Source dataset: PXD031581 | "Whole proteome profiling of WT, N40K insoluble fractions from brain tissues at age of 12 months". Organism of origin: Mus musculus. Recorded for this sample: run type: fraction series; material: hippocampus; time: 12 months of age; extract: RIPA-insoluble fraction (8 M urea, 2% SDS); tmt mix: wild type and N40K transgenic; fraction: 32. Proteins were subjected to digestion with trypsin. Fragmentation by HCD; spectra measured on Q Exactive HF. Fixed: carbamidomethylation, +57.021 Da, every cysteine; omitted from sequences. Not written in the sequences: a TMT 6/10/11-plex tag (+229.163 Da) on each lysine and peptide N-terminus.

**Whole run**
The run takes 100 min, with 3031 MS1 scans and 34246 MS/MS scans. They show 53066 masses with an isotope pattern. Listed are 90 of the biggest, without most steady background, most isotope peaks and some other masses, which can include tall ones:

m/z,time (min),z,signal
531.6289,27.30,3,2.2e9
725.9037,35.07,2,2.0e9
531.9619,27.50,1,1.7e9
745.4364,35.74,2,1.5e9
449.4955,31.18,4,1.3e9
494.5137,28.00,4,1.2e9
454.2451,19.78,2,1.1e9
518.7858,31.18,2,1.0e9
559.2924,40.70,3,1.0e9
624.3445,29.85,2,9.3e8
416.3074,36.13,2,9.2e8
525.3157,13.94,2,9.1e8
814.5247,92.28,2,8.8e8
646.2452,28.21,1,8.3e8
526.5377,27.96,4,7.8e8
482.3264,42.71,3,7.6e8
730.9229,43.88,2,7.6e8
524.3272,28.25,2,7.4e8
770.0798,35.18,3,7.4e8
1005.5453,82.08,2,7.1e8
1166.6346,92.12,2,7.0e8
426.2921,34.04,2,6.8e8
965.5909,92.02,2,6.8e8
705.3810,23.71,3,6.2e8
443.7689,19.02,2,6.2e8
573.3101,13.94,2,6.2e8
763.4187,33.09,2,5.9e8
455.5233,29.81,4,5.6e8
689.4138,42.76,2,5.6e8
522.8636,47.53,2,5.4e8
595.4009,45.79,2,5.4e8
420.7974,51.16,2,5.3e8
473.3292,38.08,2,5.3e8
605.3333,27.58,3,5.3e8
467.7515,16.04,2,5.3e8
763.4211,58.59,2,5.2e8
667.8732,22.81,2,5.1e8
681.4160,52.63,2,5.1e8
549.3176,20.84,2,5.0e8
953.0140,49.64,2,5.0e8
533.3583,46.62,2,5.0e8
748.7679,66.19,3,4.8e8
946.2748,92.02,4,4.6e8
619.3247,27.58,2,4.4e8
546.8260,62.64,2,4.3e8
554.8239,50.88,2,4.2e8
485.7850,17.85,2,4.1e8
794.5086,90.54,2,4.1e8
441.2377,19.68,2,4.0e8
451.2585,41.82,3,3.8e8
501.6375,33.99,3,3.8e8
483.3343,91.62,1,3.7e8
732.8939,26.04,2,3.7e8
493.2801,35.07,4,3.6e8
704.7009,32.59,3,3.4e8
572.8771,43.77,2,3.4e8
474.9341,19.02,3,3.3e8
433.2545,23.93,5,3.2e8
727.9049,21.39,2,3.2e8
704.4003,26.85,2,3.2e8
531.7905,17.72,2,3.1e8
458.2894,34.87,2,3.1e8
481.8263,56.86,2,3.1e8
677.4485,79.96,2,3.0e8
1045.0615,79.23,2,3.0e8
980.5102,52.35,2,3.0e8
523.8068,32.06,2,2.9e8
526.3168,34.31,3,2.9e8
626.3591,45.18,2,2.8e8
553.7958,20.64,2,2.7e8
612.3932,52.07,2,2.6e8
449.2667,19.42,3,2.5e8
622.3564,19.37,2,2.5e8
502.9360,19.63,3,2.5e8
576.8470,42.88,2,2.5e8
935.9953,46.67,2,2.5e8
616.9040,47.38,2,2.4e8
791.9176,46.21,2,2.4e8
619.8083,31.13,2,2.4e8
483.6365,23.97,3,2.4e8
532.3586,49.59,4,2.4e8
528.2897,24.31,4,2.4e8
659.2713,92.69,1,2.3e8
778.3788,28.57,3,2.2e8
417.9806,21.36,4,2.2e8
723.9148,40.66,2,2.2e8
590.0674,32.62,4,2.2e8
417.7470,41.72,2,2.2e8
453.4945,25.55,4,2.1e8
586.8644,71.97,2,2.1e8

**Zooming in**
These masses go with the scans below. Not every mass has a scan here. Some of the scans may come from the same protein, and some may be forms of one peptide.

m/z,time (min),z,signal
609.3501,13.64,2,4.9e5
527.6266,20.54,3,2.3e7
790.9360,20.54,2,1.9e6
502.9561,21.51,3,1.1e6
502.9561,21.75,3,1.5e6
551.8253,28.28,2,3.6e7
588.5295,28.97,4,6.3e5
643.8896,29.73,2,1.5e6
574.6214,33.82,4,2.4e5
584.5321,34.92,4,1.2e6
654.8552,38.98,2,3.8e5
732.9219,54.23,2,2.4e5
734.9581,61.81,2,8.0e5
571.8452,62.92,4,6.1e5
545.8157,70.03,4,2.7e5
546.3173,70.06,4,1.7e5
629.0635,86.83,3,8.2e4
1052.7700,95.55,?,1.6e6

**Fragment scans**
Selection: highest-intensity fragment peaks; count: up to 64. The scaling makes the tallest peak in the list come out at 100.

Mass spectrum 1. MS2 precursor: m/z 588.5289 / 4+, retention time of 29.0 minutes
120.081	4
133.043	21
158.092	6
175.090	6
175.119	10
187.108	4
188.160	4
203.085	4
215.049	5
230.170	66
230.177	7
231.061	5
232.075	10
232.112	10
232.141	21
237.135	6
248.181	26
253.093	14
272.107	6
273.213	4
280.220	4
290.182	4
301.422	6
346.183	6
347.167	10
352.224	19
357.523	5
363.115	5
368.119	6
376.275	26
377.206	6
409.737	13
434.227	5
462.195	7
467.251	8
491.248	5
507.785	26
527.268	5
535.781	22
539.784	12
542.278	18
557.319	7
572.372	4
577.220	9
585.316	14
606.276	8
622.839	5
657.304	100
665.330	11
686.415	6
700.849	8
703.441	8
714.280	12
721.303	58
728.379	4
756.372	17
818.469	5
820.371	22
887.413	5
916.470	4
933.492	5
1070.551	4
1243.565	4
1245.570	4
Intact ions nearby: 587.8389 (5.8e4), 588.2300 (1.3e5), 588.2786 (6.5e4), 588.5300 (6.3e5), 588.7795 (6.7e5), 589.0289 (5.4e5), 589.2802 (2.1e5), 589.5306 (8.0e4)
Interpretation: KM[Oxidation]GGDDVMACVHDDNGR
Certainty: 0.85
From: DOMON domain-containing protein FRRS1L (Frrs1l, B1AXV0)
Fragment annotation:
175.12  y1 +R
232.14  y2 +G
346.18  y3 +N
539.78  b6^2
158.09  y1-NH3
133.04  imm C(cam)
230.17  whole tag

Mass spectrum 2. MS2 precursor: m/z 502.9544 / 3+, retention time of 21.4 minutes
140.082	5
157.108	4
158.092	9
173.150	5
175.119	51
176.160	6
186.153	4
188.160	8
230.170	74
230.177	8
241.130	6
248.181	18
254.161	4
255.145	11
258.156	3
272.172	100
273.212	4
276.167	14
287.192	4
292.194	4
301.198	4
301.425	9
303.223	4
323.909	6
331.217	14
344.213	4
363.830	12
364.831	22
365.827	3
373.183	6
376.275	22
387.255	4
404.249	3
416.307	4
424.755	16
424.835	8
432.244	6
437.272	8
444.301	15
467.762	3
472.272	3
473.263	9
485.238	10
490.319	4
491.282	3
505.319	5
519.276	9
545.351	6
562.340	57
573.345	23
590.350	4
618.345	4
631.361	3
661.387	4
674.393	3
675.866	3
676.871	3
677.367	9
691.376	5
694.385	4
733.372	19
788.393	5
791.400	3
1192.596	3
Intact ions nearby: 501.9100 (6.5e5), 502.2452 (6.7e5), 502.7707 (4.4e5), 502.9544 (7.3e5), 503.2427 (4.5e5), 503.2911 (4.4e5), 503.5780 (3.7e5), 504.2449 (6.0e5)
Interpretation: TIETRDGEK
Certainty: 0.99
From: Peripherin (Prph, P15331)
Fragment annotation:
376.28  y1 +K
505.32  y2 +E
562.34  y3 +G
677.37  y4 +D
467.76  y6^2 +TR
331.22  b1 +T
444.30  b2 +I
573.35  b3 +E
674.39  b4 +T
473.26  b6^2 +RD
303.22  a1
416.31  a2
545.35  a3
373.18  int(TRD)
230.17  whole tag

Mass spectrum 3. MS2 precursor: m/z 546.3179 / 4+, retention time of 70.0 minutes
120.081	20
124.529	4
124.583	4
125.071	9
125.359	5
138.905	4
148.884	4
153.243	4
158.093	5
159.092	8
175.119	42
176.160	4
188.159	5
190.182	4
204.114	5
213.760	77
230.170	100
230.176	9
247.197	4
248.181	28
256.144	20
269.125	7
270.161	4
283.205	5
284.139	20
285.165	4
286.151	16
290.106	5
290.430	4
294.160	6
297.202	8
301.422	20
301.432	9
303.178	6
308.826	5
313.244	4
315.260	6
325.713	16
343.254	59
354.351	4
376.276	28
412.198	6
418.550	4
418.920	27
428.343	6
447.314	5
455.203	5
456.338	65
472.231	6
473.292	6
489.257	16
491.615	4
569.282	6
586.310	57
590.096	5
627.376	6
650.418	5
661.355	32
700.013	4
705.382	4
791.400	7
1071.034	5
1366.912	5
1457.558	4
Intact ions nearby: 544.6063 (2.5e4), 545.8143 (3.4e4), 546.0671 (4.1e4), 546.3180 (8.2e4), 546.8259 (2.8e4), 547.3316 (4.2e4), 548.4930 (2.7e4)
Interpretation: LLHGMKDEIVPWQR with an M+2 precursor
Certainty: 0.99
From: Palmitoyl-protein thioesterase ABHD10, mitochondrial (Abhd10, Q6PE15)
Fragment annotation:
175.12  y1 +R
303.18  y2 +Q
489.26  y3 +W
586.31  y4 +P
343.25  b1 +L
456.34  b2 +L
297.20  b3^2 +H
650.42  b4 +G
325.71  b4^2
627.38  b7^2 +MKD
158.09  y1-NH3
285.17  y2-H2O
286.15  y2-NH3
472.23  y3-NH3
569.28  y4-NH3
315.26  a1
428.34  a2
412.20  int(PWQ)
661.36  int(GMKD)
159.09  imm W
230.17  whole tag

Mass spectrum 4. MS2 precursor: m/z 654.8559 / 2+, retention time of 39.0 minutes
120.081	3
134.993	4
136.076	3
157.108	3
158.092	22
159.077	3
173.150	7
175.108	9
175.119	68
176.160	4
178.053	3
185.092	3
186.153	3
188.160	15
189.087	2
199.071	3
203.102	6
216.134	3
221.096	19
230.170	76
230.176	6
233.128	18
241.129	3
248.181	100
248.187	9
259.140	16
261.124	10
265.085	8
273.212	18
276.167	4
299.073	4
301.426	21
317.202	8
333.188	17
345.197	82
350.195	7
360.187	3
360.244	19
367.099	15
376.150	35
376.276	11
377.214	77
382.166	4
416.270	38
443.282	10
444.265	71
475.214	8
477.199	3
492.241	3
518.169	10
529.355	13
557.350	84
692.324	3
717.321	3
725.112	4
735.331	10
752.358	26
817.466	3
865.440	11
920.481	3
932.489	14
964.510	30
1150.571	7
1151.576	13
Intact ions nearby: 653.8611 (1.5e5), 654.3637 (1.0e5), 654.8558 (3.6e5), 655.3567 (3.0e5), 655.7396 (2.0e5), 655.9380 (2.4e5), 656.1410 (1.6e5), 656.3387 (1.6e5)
Interpretation: DVLPYDTTR
Certainty: 0.99
From: Tyrosine-protein phosphatase non-receptor type 3 (Ptpn3, A2ALK8)
Fragment annotation:
175.12  y1 +R
276.17  y2 +T
377.21  y3 +T
492.24  y4 +D
752.36  y6 +PY
865.44  y7 +L
964.51  y8 +V
345.20  b1 +D
444.27  b2 +V
557.35  b3 +L
817.47  b5 +PY
932.49  b6 +D
157.11  y1-H2O
158.09  y1-NH3
259.14  y2-NH3
360.19  y3-NH3
475.21  y4-NH3
735.33  y6-NH3
317.20  a1
416.27  a2
529.36  a3
175.11  int(TT-CO)
185.09  int(TT-H2O)
203.10  int(TT)
233.13  int(PY-CO)
261.12  int(PY)
376.15  int(PYD)
477.20  int(PYDT)
136.08  imm Y
230.17  whole tag

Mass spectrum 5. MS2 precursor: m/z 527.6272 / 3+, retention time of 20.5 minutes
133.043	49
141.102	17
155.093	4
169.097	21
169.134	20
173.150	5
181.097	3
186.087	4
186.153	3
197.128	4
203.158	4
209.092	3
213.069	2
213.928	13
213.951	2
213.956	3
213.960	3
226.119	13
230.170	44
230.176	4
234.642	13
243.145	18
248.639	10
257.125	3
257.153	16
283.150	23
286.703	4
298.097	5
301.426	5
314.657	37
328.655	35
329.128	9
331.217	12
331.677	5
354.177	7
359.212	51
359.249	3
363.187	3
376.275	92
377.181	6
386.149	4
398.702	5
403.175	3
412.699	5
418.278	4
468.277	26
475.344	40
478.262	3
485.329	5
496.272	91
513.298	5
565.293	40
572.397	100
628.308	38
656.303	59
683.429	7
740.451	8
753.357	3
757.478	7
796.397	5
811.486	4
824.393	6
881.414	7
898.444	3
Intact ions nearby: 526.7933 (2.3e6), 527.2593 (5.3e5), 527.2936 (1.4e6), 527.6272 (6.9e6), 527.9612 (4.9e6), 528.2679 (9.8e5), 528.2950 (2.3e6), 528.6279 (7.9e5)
Interpretation: EHCPAGQPVK
Certainty: 0.99
From: Pre-mRNA-processing-splicing factor 8 (Prpf8, Q99PV0)
Fragment annotation:
376.28  y1 +K
475.34  y2 +V
572.40  y3 +P
286.70  y3^2
757.48  y5 +GQ
359.21  b1 +E
496.27  b2 +H
248.64  b2^2
656.30  b3 +C
328.66  b3^2
753.36  b4 +P
377.18  b4^2
824.39  b5 +A
412.70  b5^2
881.41  b6 +G
359.25  y1-NH3
683.43  y4-NH3
740.45  y5-NH3
811.49  y6-NH3
478.26  b2-H2O
331.22  a1
468.28  a2
628.31  a3
796.40  a5
141.10  int(PA-CO)
169.10  int(PA)
169.13  int(PV-CO)
186.09  int(GQ)
197.13  int(PV)
226.12  int(QP)
257.13  int(AGQ)
298.10  int(HC)
329.13  int(CPA)
354.18  int(PAGQ)
386.15  int(CPAG)
133.04  imm C(cam)
230.17  whole tag

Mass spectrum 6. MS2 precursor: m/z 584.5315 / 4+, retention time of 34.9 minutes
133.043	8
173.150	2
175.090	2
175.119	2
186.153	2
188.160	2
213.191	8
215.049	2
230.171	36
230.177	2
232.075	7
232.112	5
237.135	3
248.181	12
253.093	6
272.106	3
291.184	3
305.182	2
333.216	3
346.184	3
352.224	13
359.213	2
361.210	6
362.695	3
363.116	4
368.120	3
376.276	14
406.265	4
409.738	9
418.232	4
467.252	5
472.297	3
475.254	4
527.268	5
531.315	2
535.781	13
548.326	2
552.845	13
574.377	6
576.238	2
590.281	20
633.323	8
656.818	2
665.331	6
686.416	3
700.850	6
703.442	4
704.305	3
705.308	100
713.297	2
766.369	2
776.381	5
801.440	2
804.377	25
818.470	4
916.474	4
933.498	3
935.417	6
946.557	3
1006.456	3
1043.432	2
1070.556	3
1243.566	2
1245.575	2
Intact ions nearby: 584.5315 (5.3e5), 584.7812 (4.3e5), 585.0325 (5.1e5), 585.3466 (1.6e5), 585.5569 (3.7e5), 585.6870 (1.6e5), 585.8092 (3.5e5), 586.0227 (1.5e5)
Interpretation: KMGGDDVMACVHDDNGR
Certainty: 0.90
From: DOMON domain-containing protein FRRS1L (Frrs1l, B1AXV0)
Fragment annotation:
175.12  y1 +R
346.18  y3 +NG
576.24  y5 +DD
713.30  y6 +H
1043.43  y9 +ACV
133.04  imm C(cam)
230.17  whole tag

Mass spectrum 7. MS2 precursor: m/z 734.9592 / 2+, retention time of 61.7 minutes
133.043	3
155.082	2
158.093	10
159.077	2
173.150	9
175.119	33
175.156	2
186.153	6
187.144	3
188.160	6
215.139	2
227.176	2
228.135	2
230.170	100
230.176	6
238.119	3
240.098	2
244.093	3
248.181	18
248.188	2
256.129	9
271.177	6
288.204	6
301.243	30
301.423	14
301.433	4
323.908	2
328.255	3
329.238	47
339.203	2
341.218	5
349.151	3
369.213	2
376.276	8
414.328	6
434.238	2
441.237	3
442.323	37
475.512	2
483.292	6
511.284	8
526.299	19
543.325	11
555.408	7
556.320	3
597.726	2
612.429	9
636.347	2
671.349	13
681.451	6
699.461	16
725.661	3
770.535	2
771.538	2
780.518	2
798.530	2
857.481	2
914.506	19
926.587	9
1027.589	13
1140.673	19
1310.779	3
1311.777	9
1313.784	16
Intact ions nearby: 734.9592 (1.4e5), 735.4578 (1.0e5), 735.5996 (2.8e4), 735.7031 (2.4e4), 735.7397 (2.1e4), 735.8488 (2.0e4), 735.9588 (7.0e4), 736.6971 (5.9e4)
Interpretation: VLIGSVQPGTLR
Certainty: 0.99
From: Centrosome-associated protein 350 (Cep350, E9Q309)
Fragment annotation:
175.12  y1 +R
288.20  y2 +L
543.33  y5 +PGT
857.48  y8 +SVQ
914.51  y9 +G
1027.59  y10 +I
1140.67  y11 +L
329.24  b1 +V
442.32  b2 +L
555.41  b3 +I
612.43  b4 +G
699.46  b5 +S
798.53  b6 +V
926.59  b7 +Q
158.09  y1-NH3
271.18  y2-NH3
526.30  y5-NH3
681.45  b5-H2O
780.52  b6-H2O
301.24  a1
414.33  a2
770.54  a6
155.08  int(PG)
159.08  int(GT)
187.14  int(TL-CO)
215.14  int(TL)
227.18  int(LI)
228.14  int(VQ)
238.12  int(PGT-H2O)
256.13  int(PGT)
369.21  int(PGTL)
230.17  whole tag
771.54  a6 isotope

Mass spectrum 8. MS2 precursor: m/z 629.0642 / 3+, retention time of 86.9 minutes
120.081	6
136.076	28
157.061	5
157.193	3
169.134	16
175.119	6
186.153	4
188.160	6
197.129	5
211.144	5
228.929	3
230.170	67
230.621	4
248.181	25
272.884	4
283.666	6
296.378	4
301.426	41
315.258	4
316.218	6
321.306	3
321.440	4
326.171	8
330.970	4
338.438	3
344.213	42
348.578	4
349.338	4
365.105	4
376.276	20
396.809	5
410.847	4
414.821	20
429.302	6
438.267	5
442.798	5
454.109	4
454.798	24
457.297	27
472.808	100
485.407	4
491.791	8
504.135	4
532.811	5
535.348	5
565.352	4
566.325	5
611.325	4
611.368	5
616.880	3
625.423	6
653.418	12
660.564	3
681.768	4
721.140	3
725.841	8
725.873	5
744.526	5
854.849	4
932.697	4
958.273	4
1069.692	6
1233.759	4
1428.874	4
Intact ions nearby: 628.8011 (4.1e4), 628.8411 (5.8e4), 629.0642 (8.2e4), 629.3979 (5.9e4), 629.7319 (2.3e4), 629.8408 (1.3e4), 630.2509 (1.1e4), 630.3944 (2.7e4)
Interpretation: NLPVYPLDIVRK
Certainty: 0.65
From: Tyrosine-protein phosphatase non-receptor type 3 (Ptpn3, A2ALK8), if the peptide is right
Fragment annotation:
376.28  y1 +K
744.53  y4 +IVR
1069.69  y7 +PLD
535.35  y7^2
616.88  y8^2 +Y
1428.87  y10 +PV
344.21  b1 +N
457.30  b2 +L
653.42  b4 +PV
316.22  a1
429.30  a2
625.42  a4
326.17  int(PLD)
136.08  imm Y
230.17  whole tag

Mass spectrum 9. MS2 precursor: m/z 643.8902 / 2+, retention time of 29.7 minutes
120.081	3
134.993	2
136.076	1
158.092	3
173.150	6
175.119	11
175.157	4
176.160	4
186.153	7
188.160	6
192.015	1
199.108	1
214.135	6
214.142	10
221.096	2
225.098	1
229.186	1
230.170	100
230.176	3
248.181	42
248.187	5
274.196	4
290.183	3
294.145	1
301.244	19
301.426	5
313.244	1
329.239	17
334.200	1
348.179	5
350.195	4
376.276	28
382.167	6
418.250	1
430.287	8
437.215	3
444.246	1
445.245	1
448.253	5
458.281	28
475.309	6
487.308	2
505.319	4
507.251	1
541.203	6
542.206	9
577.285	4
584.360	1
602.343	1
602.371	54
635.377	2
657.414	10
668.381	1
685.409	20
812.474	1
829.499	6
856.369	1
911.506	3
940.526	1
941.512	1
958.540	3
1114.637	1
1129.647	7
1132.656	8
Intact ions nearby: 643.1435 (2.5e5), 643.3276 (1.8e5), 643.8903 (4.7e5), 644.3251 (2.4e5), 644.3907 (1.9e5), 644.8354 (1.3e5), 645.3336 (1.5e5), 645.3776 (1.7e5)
Interpretation: LDAGVPEK
Certainty: 0.50
From: PAN2-PAN3 deadenylation complex subunit Pan3 (Pan3, Q640Q5), if the peptide is right
Fragment annotation:
376.28  y1 +K
505.32  y2 +E
602.37  y3 +P
829.50  y6 +AGV
458.28  b2 +LD
685.41  b5 +AGV
911.51  b7 +PE
487.31  y2-H2O
584.36  y3-H2O
812.47  y6-NH3
430.29  a2
657.41  a5
635.38  p-NH3^2
230.17  whole tag

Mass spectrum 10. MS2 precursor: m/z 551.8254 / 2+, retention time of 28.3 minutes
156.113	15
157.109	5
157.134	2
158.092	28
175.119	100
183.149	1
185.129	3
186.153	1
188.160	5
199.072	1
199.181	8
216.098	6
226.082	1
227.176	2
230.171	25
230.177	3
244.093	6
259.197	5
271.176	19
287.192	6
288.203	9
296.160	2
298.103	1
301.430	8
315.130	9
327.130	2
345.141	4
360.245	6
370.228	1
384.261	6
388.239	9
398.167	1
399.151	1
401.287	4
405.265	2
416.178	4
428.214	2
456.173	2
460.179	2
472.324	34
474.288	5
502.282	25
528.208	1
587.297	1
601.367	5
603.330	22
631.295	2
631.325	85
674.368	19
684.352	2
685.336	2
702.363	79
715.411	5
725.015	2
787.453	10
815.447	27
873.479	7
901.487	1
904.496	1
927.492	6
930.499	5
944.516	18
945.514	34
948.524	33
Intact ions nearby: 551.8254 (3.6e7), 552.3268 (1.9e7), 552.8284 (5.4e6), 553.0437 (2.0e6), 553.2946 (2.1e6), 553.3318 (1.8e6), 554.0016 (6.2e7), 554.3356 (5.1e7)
Interpretation: GTNEALLR
Certainty: 0.99
From: Peripherin (Prph, P15331)
Fragment annotation:
175.12  y1 +R
288.20  y2 +L
401.29  y3 +L
472.32  y4 +A
601.37  y5 +E
715.41  y6 +N
287.19  b1 +G
388.24  b2 +T
502.28  b3 +N
631.33  b4 +E
702.36  b5 +A
815.45  b6 +L
157.11  y1-H2O
158.09  y1-NH3
271.18  y2-NH3
384.26  y3-NH3
370.23  b2-H2O
684.35  b5-H2O
685.34  b5-NH3
259.20  a1
360.25  a2
474.29  a3
603.33  a4
674.37  a5
787.45  a6
157.13  int(AL-CO)
185.13  int(AL)
199.18  int(LL-CO)
216.10  int(TN)
226.08  int(NE-H2O)
227.18  int(LL)
244.09  int(NE)
315.13  int(NEA)
327.13  int(TNE-H2O)
345.14  int(TNE)
416.18  int(TNEA)
428.21  int(NEAL)
230.17  whole tag

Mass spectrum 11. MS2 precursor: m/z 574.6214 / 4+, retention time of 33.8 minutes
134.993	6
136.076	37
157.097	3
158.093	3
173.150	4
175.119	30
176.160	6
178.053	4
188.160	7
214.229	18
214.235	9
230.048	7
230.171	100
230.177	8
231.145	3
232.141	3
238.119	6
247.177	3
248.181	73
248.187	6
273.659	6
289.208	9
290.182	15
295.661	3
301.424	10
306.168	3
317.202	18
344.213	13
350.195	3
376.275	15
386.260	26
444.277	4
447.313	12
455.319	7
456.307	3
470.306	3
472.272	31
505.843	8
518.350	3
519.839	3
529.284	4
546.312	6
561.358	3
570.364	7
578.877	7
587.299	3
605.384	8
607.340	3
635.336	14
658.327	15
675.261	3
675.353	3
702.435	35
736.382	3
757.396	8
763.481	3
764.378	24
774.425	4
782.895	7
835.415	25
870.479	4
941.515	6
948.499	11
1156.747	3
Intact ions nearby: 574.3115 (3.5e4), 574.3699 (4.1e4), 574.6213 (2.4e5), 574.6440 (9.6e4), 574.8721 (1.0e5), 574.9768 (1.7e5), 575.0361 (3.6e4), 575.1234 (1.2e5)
Interpretation: SPKPAVTPKPSAAK
Certainty: 0.99
From: Nucleolar and coiled-body phosphoprotein 1 (Nolc1, E9Q5C9)
Fragment annotation:
376.28  y1 +K
447.31  y2 +A
518.35  y3 +A
605.38  y4 +S
702.44  y5 +P
1156.75  y7 +PK
578.88  y7^2
317.20  b1 +S
386.26  b3^2 +PK
470.31  b5^2 +PA
519.84  b6^2 +V
570.36  b7^2 +T
561.36  b7-H2O^2
289.21  a1
230.17  whole tag
Apparently also in the isolation window: NQYEALVETNRR (3+, m/z 574.64): y1 175.12, b2 472.27, y4 546.31, b3 635.34, y5 675.35, b4 764.38, y6 774.43, b5 835.42, b6 948.50

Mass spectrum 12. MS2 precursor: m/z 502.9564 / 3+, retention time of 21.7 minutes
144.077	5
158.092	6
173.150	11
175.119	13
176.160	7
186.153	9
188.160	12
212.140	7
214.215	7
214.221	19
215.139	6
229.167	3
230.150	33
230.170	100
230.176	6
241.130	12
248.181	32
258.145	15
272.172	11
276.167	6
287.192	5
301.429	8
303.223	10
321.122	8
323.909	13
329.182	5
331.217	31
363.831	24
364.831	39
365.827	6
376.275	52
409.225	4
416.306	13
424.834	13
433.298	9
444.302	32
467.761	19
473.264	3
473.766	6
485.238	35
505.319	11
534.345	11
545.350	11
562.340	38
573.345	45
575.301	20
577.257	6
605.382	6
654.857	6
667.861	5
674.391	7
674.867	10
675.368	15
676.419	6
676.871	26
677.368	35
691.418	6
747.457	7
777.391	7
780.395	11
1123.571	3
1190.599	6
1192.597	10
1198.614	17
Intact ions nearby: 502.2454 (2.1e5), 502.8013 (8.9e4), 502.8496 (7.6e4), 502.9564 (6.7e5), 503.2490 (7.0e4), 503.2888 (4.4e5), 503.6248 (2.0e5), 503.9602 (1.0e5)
Same precursor as scan 2 and at about the same time. Shared peaks include that scan's b3, b4, b6^2, y1, y2, y3, y4 and y6^2.
Interpretation: TIETRDGEK
Certainty: 0.99
From: Peripherin (Prph, P15331)
Fragment annotation:
376.28  y1 +K
505.32  y2 +E
562.34  y3 +G
677.37  y4 +D
467.76  y6^2 +TR
331.22  b1 +T
444.30  b2 +I
573.35  b3 +E
674.39  b4 +T
473.26  b6^2 +RD
303.22  a1
416.31  a2
545.35  a3
230.17  whole tag

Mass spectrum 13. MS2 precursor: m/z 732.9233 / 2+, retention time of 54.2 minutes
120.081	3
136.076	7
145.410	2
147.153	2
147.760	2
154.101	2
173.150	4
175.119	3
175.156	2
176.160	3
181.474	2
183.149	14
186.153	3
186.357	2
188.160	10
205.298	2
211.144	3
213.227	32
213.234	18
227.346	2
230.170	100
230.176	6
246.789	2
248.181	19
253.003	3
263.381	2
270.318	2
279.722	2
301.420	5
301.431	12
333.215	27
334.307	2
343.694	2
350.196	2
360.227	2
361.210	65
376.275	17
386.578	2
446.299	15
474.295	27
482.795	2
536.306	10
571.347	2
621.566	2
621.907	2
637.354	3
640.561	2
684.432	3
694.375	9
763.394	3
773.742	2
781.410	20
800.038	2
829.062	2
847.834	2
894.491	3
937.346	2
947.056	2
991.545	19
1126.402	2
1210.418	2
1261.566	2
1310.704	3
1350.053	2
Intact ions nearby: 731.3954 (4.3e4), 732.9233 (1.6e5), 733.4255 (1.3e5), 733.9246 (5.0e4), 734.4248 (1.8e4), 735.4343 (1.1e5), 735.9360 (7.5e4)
Interpretation: MLPISGTCK
Certainty: 0.99
From: THUMP domain-containing protein 1 (Thumpd1, Q99J36)
Fragment annotation:
376.28  y1 +K
536.31  y2 +C
637.35  y3 +T
694.38  y4 +G
781.41  y5 +S
894.49  y6 +I
991.55  y7 +P
361.21  b1 +M
474.30  b2 +L
571.35  b3 +P
684.43  b4 +I
763.39  y5-H2O
333.22  a1
446.30  a2
183.15  int(LP-CO)
211.14  int(LP)
230.17  whole tag

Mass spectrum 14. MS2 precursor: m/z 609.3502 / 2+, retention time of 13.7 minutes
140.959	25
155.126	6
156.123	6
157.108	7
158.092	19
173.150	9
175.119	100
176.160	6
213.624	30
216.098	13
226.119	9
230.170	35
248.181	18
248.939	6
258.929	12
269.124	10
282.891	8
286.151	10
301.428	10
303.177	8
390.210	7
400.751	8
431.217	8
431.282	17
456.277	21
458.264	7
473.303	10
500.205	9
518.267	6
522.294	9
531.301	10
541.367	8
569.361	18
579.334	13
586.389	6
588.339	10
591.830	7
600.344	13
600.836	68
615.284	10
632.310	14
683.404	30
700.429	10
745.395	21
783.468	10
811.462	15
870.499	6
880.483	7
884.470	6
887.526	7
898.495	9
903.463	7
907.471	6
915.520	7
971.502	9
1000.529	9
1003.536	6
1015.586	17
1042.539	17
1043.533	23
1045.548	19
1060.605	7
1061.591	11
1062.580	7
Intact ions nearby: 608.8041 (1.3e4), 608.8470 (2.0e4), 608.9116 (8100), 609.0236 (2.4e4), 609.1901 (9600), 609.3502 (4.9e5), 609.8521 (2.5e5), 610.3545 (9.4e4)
Interpretation: SRLNQSQR
Certainty: 0.99
From: Pre-mRNA-processing-splicing factor 8 (Prpf8, Q99PV0)
Fragment annotation:
175.12  y1 +R
303.18  y2 +Q
390.21  y3 +S
518.27  y4 +Q
632.31  y5 +N
745.40  y6 +L
473.30  b2 +SR
586.39  b3 +L
700.43  b4 +N
915.52  b6 +QS
458.26  b6^2
522.29  b7^2 +Q
157.11  y1-H2O
158.09  y1-NH3
286.15  y2-NH3
615.28  y5-NH3
884.47  y7-NH3
456.28  b2-NH3
569.36  b3-NH3
683.40  b4-NH3
811.46  b5-NH3
898.50  b6-NH3
887.53  a6
600.34  p-H2O^2
600.84  p-NH3^2
216.10  int(QS)
230.17  whole tag

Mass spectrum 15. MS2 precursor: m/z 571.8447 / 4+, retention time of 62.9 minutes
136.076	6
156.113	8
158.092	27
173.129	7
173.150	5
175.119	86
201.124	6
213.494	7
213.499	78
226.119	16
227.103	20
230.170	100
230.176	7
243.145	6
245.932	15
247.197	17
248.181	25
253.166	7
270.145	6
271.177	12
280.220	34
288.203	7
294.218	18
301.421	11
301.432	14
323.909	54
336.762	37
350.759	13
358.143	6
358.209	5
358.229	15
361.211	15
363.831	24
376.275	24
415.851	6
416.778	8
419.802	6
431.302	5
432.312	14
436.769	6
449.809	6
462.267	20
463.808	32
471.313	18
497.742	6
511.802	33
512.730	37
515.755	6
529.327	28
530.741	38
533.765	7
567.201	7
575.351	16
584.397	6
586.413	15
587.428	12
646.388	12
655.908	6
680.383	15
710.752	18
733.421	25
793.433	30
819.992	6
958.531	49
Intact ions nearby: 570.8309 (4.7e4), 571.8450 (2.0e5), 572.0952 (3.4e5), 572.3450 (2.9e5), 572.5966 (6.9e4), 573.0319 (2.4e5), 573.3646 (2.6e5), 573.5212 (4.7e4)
Interpretation: KLPEMIRPQSAISSLR
Certainty: 0.99
From: Centrosome-associated protein 350 (Cep350, E9Q309)
Fragment annotation:
175.12  y1 +R
288.20  y2 +L
462.27  y4 +SS
575.35  y5 +I
646.39  y6 +A
733.42  y7 +S
958.53  y9 +PQ
587.43  b1 +K
294.22  b1^2
350.76  b2^2 +L
463.81  b4^2 +PE
529.33  b5^2 +M
819.99  b10^2
158.09  y1-NH3
271.18  y2-NH3
358.21  y3-NH3
358.14  int(PEM)
230.17  whole tag

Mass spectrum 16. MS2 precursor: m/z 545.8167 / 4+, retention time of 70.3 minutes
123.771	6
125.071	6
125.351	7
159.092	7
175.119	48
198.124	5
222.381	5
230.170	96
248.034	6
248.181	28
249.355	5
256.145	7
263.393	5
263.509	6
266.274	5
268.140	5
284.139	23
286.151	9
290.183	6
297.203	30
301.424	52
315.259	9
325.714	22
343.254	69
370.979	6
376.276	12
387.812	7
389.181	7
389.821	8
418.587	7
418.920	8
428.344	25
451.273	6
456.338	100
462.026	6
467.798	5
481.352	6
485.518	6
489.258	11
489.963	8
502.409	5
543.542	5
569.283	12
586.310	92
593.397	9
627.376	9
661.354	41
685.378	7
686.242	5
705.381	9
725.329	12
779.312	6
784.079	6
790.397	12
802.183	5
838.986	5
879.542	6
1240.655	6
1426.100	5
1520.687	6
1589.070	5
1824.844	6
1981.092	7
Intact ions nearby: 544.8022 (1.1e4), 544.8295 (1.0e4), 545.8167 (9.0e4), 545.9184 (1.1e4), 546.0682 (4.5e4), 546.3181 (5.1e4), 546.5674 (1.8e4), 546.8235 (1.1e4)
Interpretation: LLHGMKDEIVPWQR
Certainty: 0.99
From: Palmitoyl-protein thioesterase ABHD10, mitochondrial (Abhd10, Q6PE15)
Fragment annotation:
175.12  y1 +R
489.26  y3 +WQ
586.31  y4 +P
685.38  y5 +V
343.25  b1 +L
456.34  b2 +L
593.40  b3 +H
297.20  b3^2
325.71  b4^2 +G
627.38  b7^2 +MKD
418.59  b7^3
286.15  y2-NH3
569.28  y4-NH3
315.26  a1
428.34  a2
256.15  int(PW-CO)
284.14  int(PW)
661.35  int(GMKD)
159.09  imm W
230.17  whole tag
418.92  b7^3 isotope

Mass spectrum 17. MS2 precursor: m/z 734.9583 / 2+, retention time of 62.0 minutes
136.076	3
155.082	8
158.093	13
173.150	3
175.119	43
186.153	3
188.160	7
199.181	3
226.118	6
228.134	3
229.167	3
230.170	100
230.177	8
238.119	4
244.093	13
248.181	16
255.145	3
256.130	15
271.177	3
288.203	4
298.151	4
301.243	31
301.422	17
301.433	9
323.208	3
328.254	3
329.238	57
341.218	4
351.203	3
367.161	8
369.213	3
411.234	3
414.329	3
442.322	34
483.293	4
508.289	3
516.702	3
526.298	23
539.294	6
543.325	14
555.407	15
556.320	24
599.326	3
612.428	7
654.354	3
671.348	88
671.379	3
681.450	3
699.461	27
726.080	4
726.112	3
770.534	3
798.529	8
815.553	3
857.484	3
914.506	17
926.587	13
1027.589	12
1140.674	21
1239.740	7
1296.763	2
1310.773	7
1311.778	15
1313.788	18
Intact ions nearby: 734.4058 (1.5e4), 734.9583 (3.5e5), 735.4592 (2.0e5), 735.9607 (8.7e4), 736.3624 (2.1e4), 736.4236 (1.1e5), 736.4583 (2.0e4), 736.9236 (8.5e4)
Same precursor as scan 7 and at about the same time. Recurring here: that scan's b7, y1, y2, y5, y8, y9, y10 and y11.
Interpretation: VLIGSVQPGTLR
Certainty: 0.99
From: Centrosome-associated protein 350 (Cep350, E9Q309)
Fragment annotation:
175.12  y1 +R
288.20  y2 +L
543.33  y5 +PGT
671.38  y6 +Q
857.48  y8 +SV
914.51  y9 +G
1027.59  y10 +I
1140.67  y11 +L
329.24  b1 +V
442.32  b2 +L
555.41  b3 +I
612.43  b4 +G
699.46  b5 +S
798.53  b6 +V
926.59  b7 +Q
158.09  y1-NH3
271.18  y2-NH3
526.30  y5-NH3
654.35  y6-NH3
681.45  b5-H2O
301.24  a1
414.33  a2
770.53  a6
155.08  int(PG)
226.12  int(QP)
228.13  int(VQ)
238.12  int(PGT-H2O)
256.13  int(PGT)
369.21  int(PGTL)
230.17  whole tag

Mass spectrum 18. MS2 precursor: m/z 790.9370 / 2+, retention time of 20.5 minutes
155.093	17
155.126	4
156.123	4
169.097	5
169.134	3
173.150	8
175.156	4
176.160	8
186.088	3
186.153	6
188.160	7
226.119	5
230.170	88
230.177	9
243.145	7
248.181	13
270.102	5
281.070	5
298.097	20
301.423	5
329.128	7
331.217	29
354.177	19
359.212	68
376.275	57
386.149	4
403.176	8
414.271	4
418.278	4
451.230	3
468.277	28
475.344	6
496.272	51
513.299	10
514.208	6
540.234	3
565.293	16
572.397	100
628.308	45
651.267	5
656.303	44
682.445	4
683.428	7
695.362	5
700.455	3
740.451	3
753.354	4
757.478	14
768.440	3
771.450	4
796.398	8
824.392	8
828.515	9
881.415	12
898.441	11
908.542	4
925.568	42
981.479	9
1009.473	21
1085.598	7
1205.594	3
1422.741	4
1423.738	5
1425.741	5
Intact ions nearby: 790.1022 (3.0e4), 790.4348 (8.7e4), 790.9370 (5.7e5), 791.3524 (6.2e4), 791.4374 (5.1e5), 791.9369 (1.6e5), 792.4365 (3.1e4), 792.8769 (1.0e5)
The same neutral mass as scan 5, in a different charge state and at about the same time. The peaks in common include scan 5's b3, b4, b5, b6, y1, y2, y3 and y5.
Interpretation: EHCPAGQPVK
Certainty: 0.99
From: Pre-mRNA-processing-splicing factor 8 (Prpf8, Q99PV0)
Fragment annotation:
376.28  y1 +K
475.34  y2 +V
572.40  y3 +P
700.46  y4 +Q
757.48  y5 +G
828.52  y6 +A
925.57  y7 +P
1085.60  y8 +C
359.21  b1 +E
496.27  b2 +H
656.30  b3 +C
753.35  b4 +P
824.39  b5 +A
881.42  b6 +G
1009.47  b7 +Q
1205.59  b9 +PV
682.45  y4-H2O
683.43  y4-NH3
740.45  y5-NH3
908.54  y7-NH3
331.22  a1
468.28  a2
628.31  a3
796.40  a5
981.48  a7
169.10  int(PA)
186.09  int(GQ)
226.12  int(QP)
270.10  int(HC-CO)
298.10  int(HC)
329.13  int(CPA)
354.18  int(PAGQ)
386.15  int(CPAG)
451.23  int(PAGQP)
230.17  whole tag

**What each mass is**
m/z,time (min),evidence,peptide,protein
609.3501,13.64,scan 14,SRLNQSQR,Prpf8
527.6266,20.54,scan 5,EHCPAGQPVK,Prpf8
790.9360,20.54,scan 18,EHCPAGQPVK,Prpf8
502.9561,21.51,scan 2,TIETRDGEK,Prph
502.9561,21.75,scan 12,TIETRDGEK,Prph
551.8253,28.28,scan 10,GTNEALLR,Prph
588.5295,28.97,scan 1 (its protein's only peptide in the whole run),KM[Oxidation]GGDDVMACVHDDNGR,Frrs1l (rests on one peptide)
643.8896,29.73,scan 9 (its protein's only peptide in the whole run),LDAGVPEK (only a guess),"Pan3, if the peptide is right (rests on one peptide)"
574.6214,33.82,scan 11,SPKPAVTPKPSAAK,Nolc1
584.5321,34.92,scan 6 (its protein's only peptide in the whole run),KMGGDDVMACVHDDNGR,Frrs1l (rests on one peptide)
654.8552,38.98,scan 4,DVLPYDTTR,Ptpn3
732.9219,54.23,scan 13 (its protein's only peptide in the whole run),MLPISGTCK,Thumpd1 (rests on one peptide)
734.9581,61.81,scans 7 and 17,VLIGSVQPGTLR,Cep350
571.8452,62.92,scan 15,KLPEMIRPQSAISSLR,Cep350
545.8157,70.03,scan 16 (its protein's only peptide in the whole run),LLHGMKDEIVPWQR,Abhd10 (rests on one peptide)
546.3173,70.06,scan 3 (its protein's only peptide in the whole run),LLHGMKDEIVPWQR with an M+2 precursor,Abhd10 (rests on one peptide)
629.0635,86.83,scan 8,NLPVYPLDIVRK (uncertain),"Ptpn3, if the peptide is right"
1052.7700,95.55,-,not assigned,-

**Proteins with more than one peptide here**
- Scans 2, 10 and 12: 2 peptides of Peripherin (Prph, P15331). These scans cover residues 335-342 and 446-454 of its 475 residues.
- Scans 5, 14 and 18: 2 peptides of Pre-mRNA-processing-splicing factor 8 (Prpf8, Q99PV0). These scans cover residues 433-442 and 854-861 of its 2335 residues.
- Scans 7, 15 and 17: 2 peptides of Centrosome-associated protein 350 (Cep350, E9Q309). These scans cover residues 917-932 and 2490-2501 of its 3095 residues.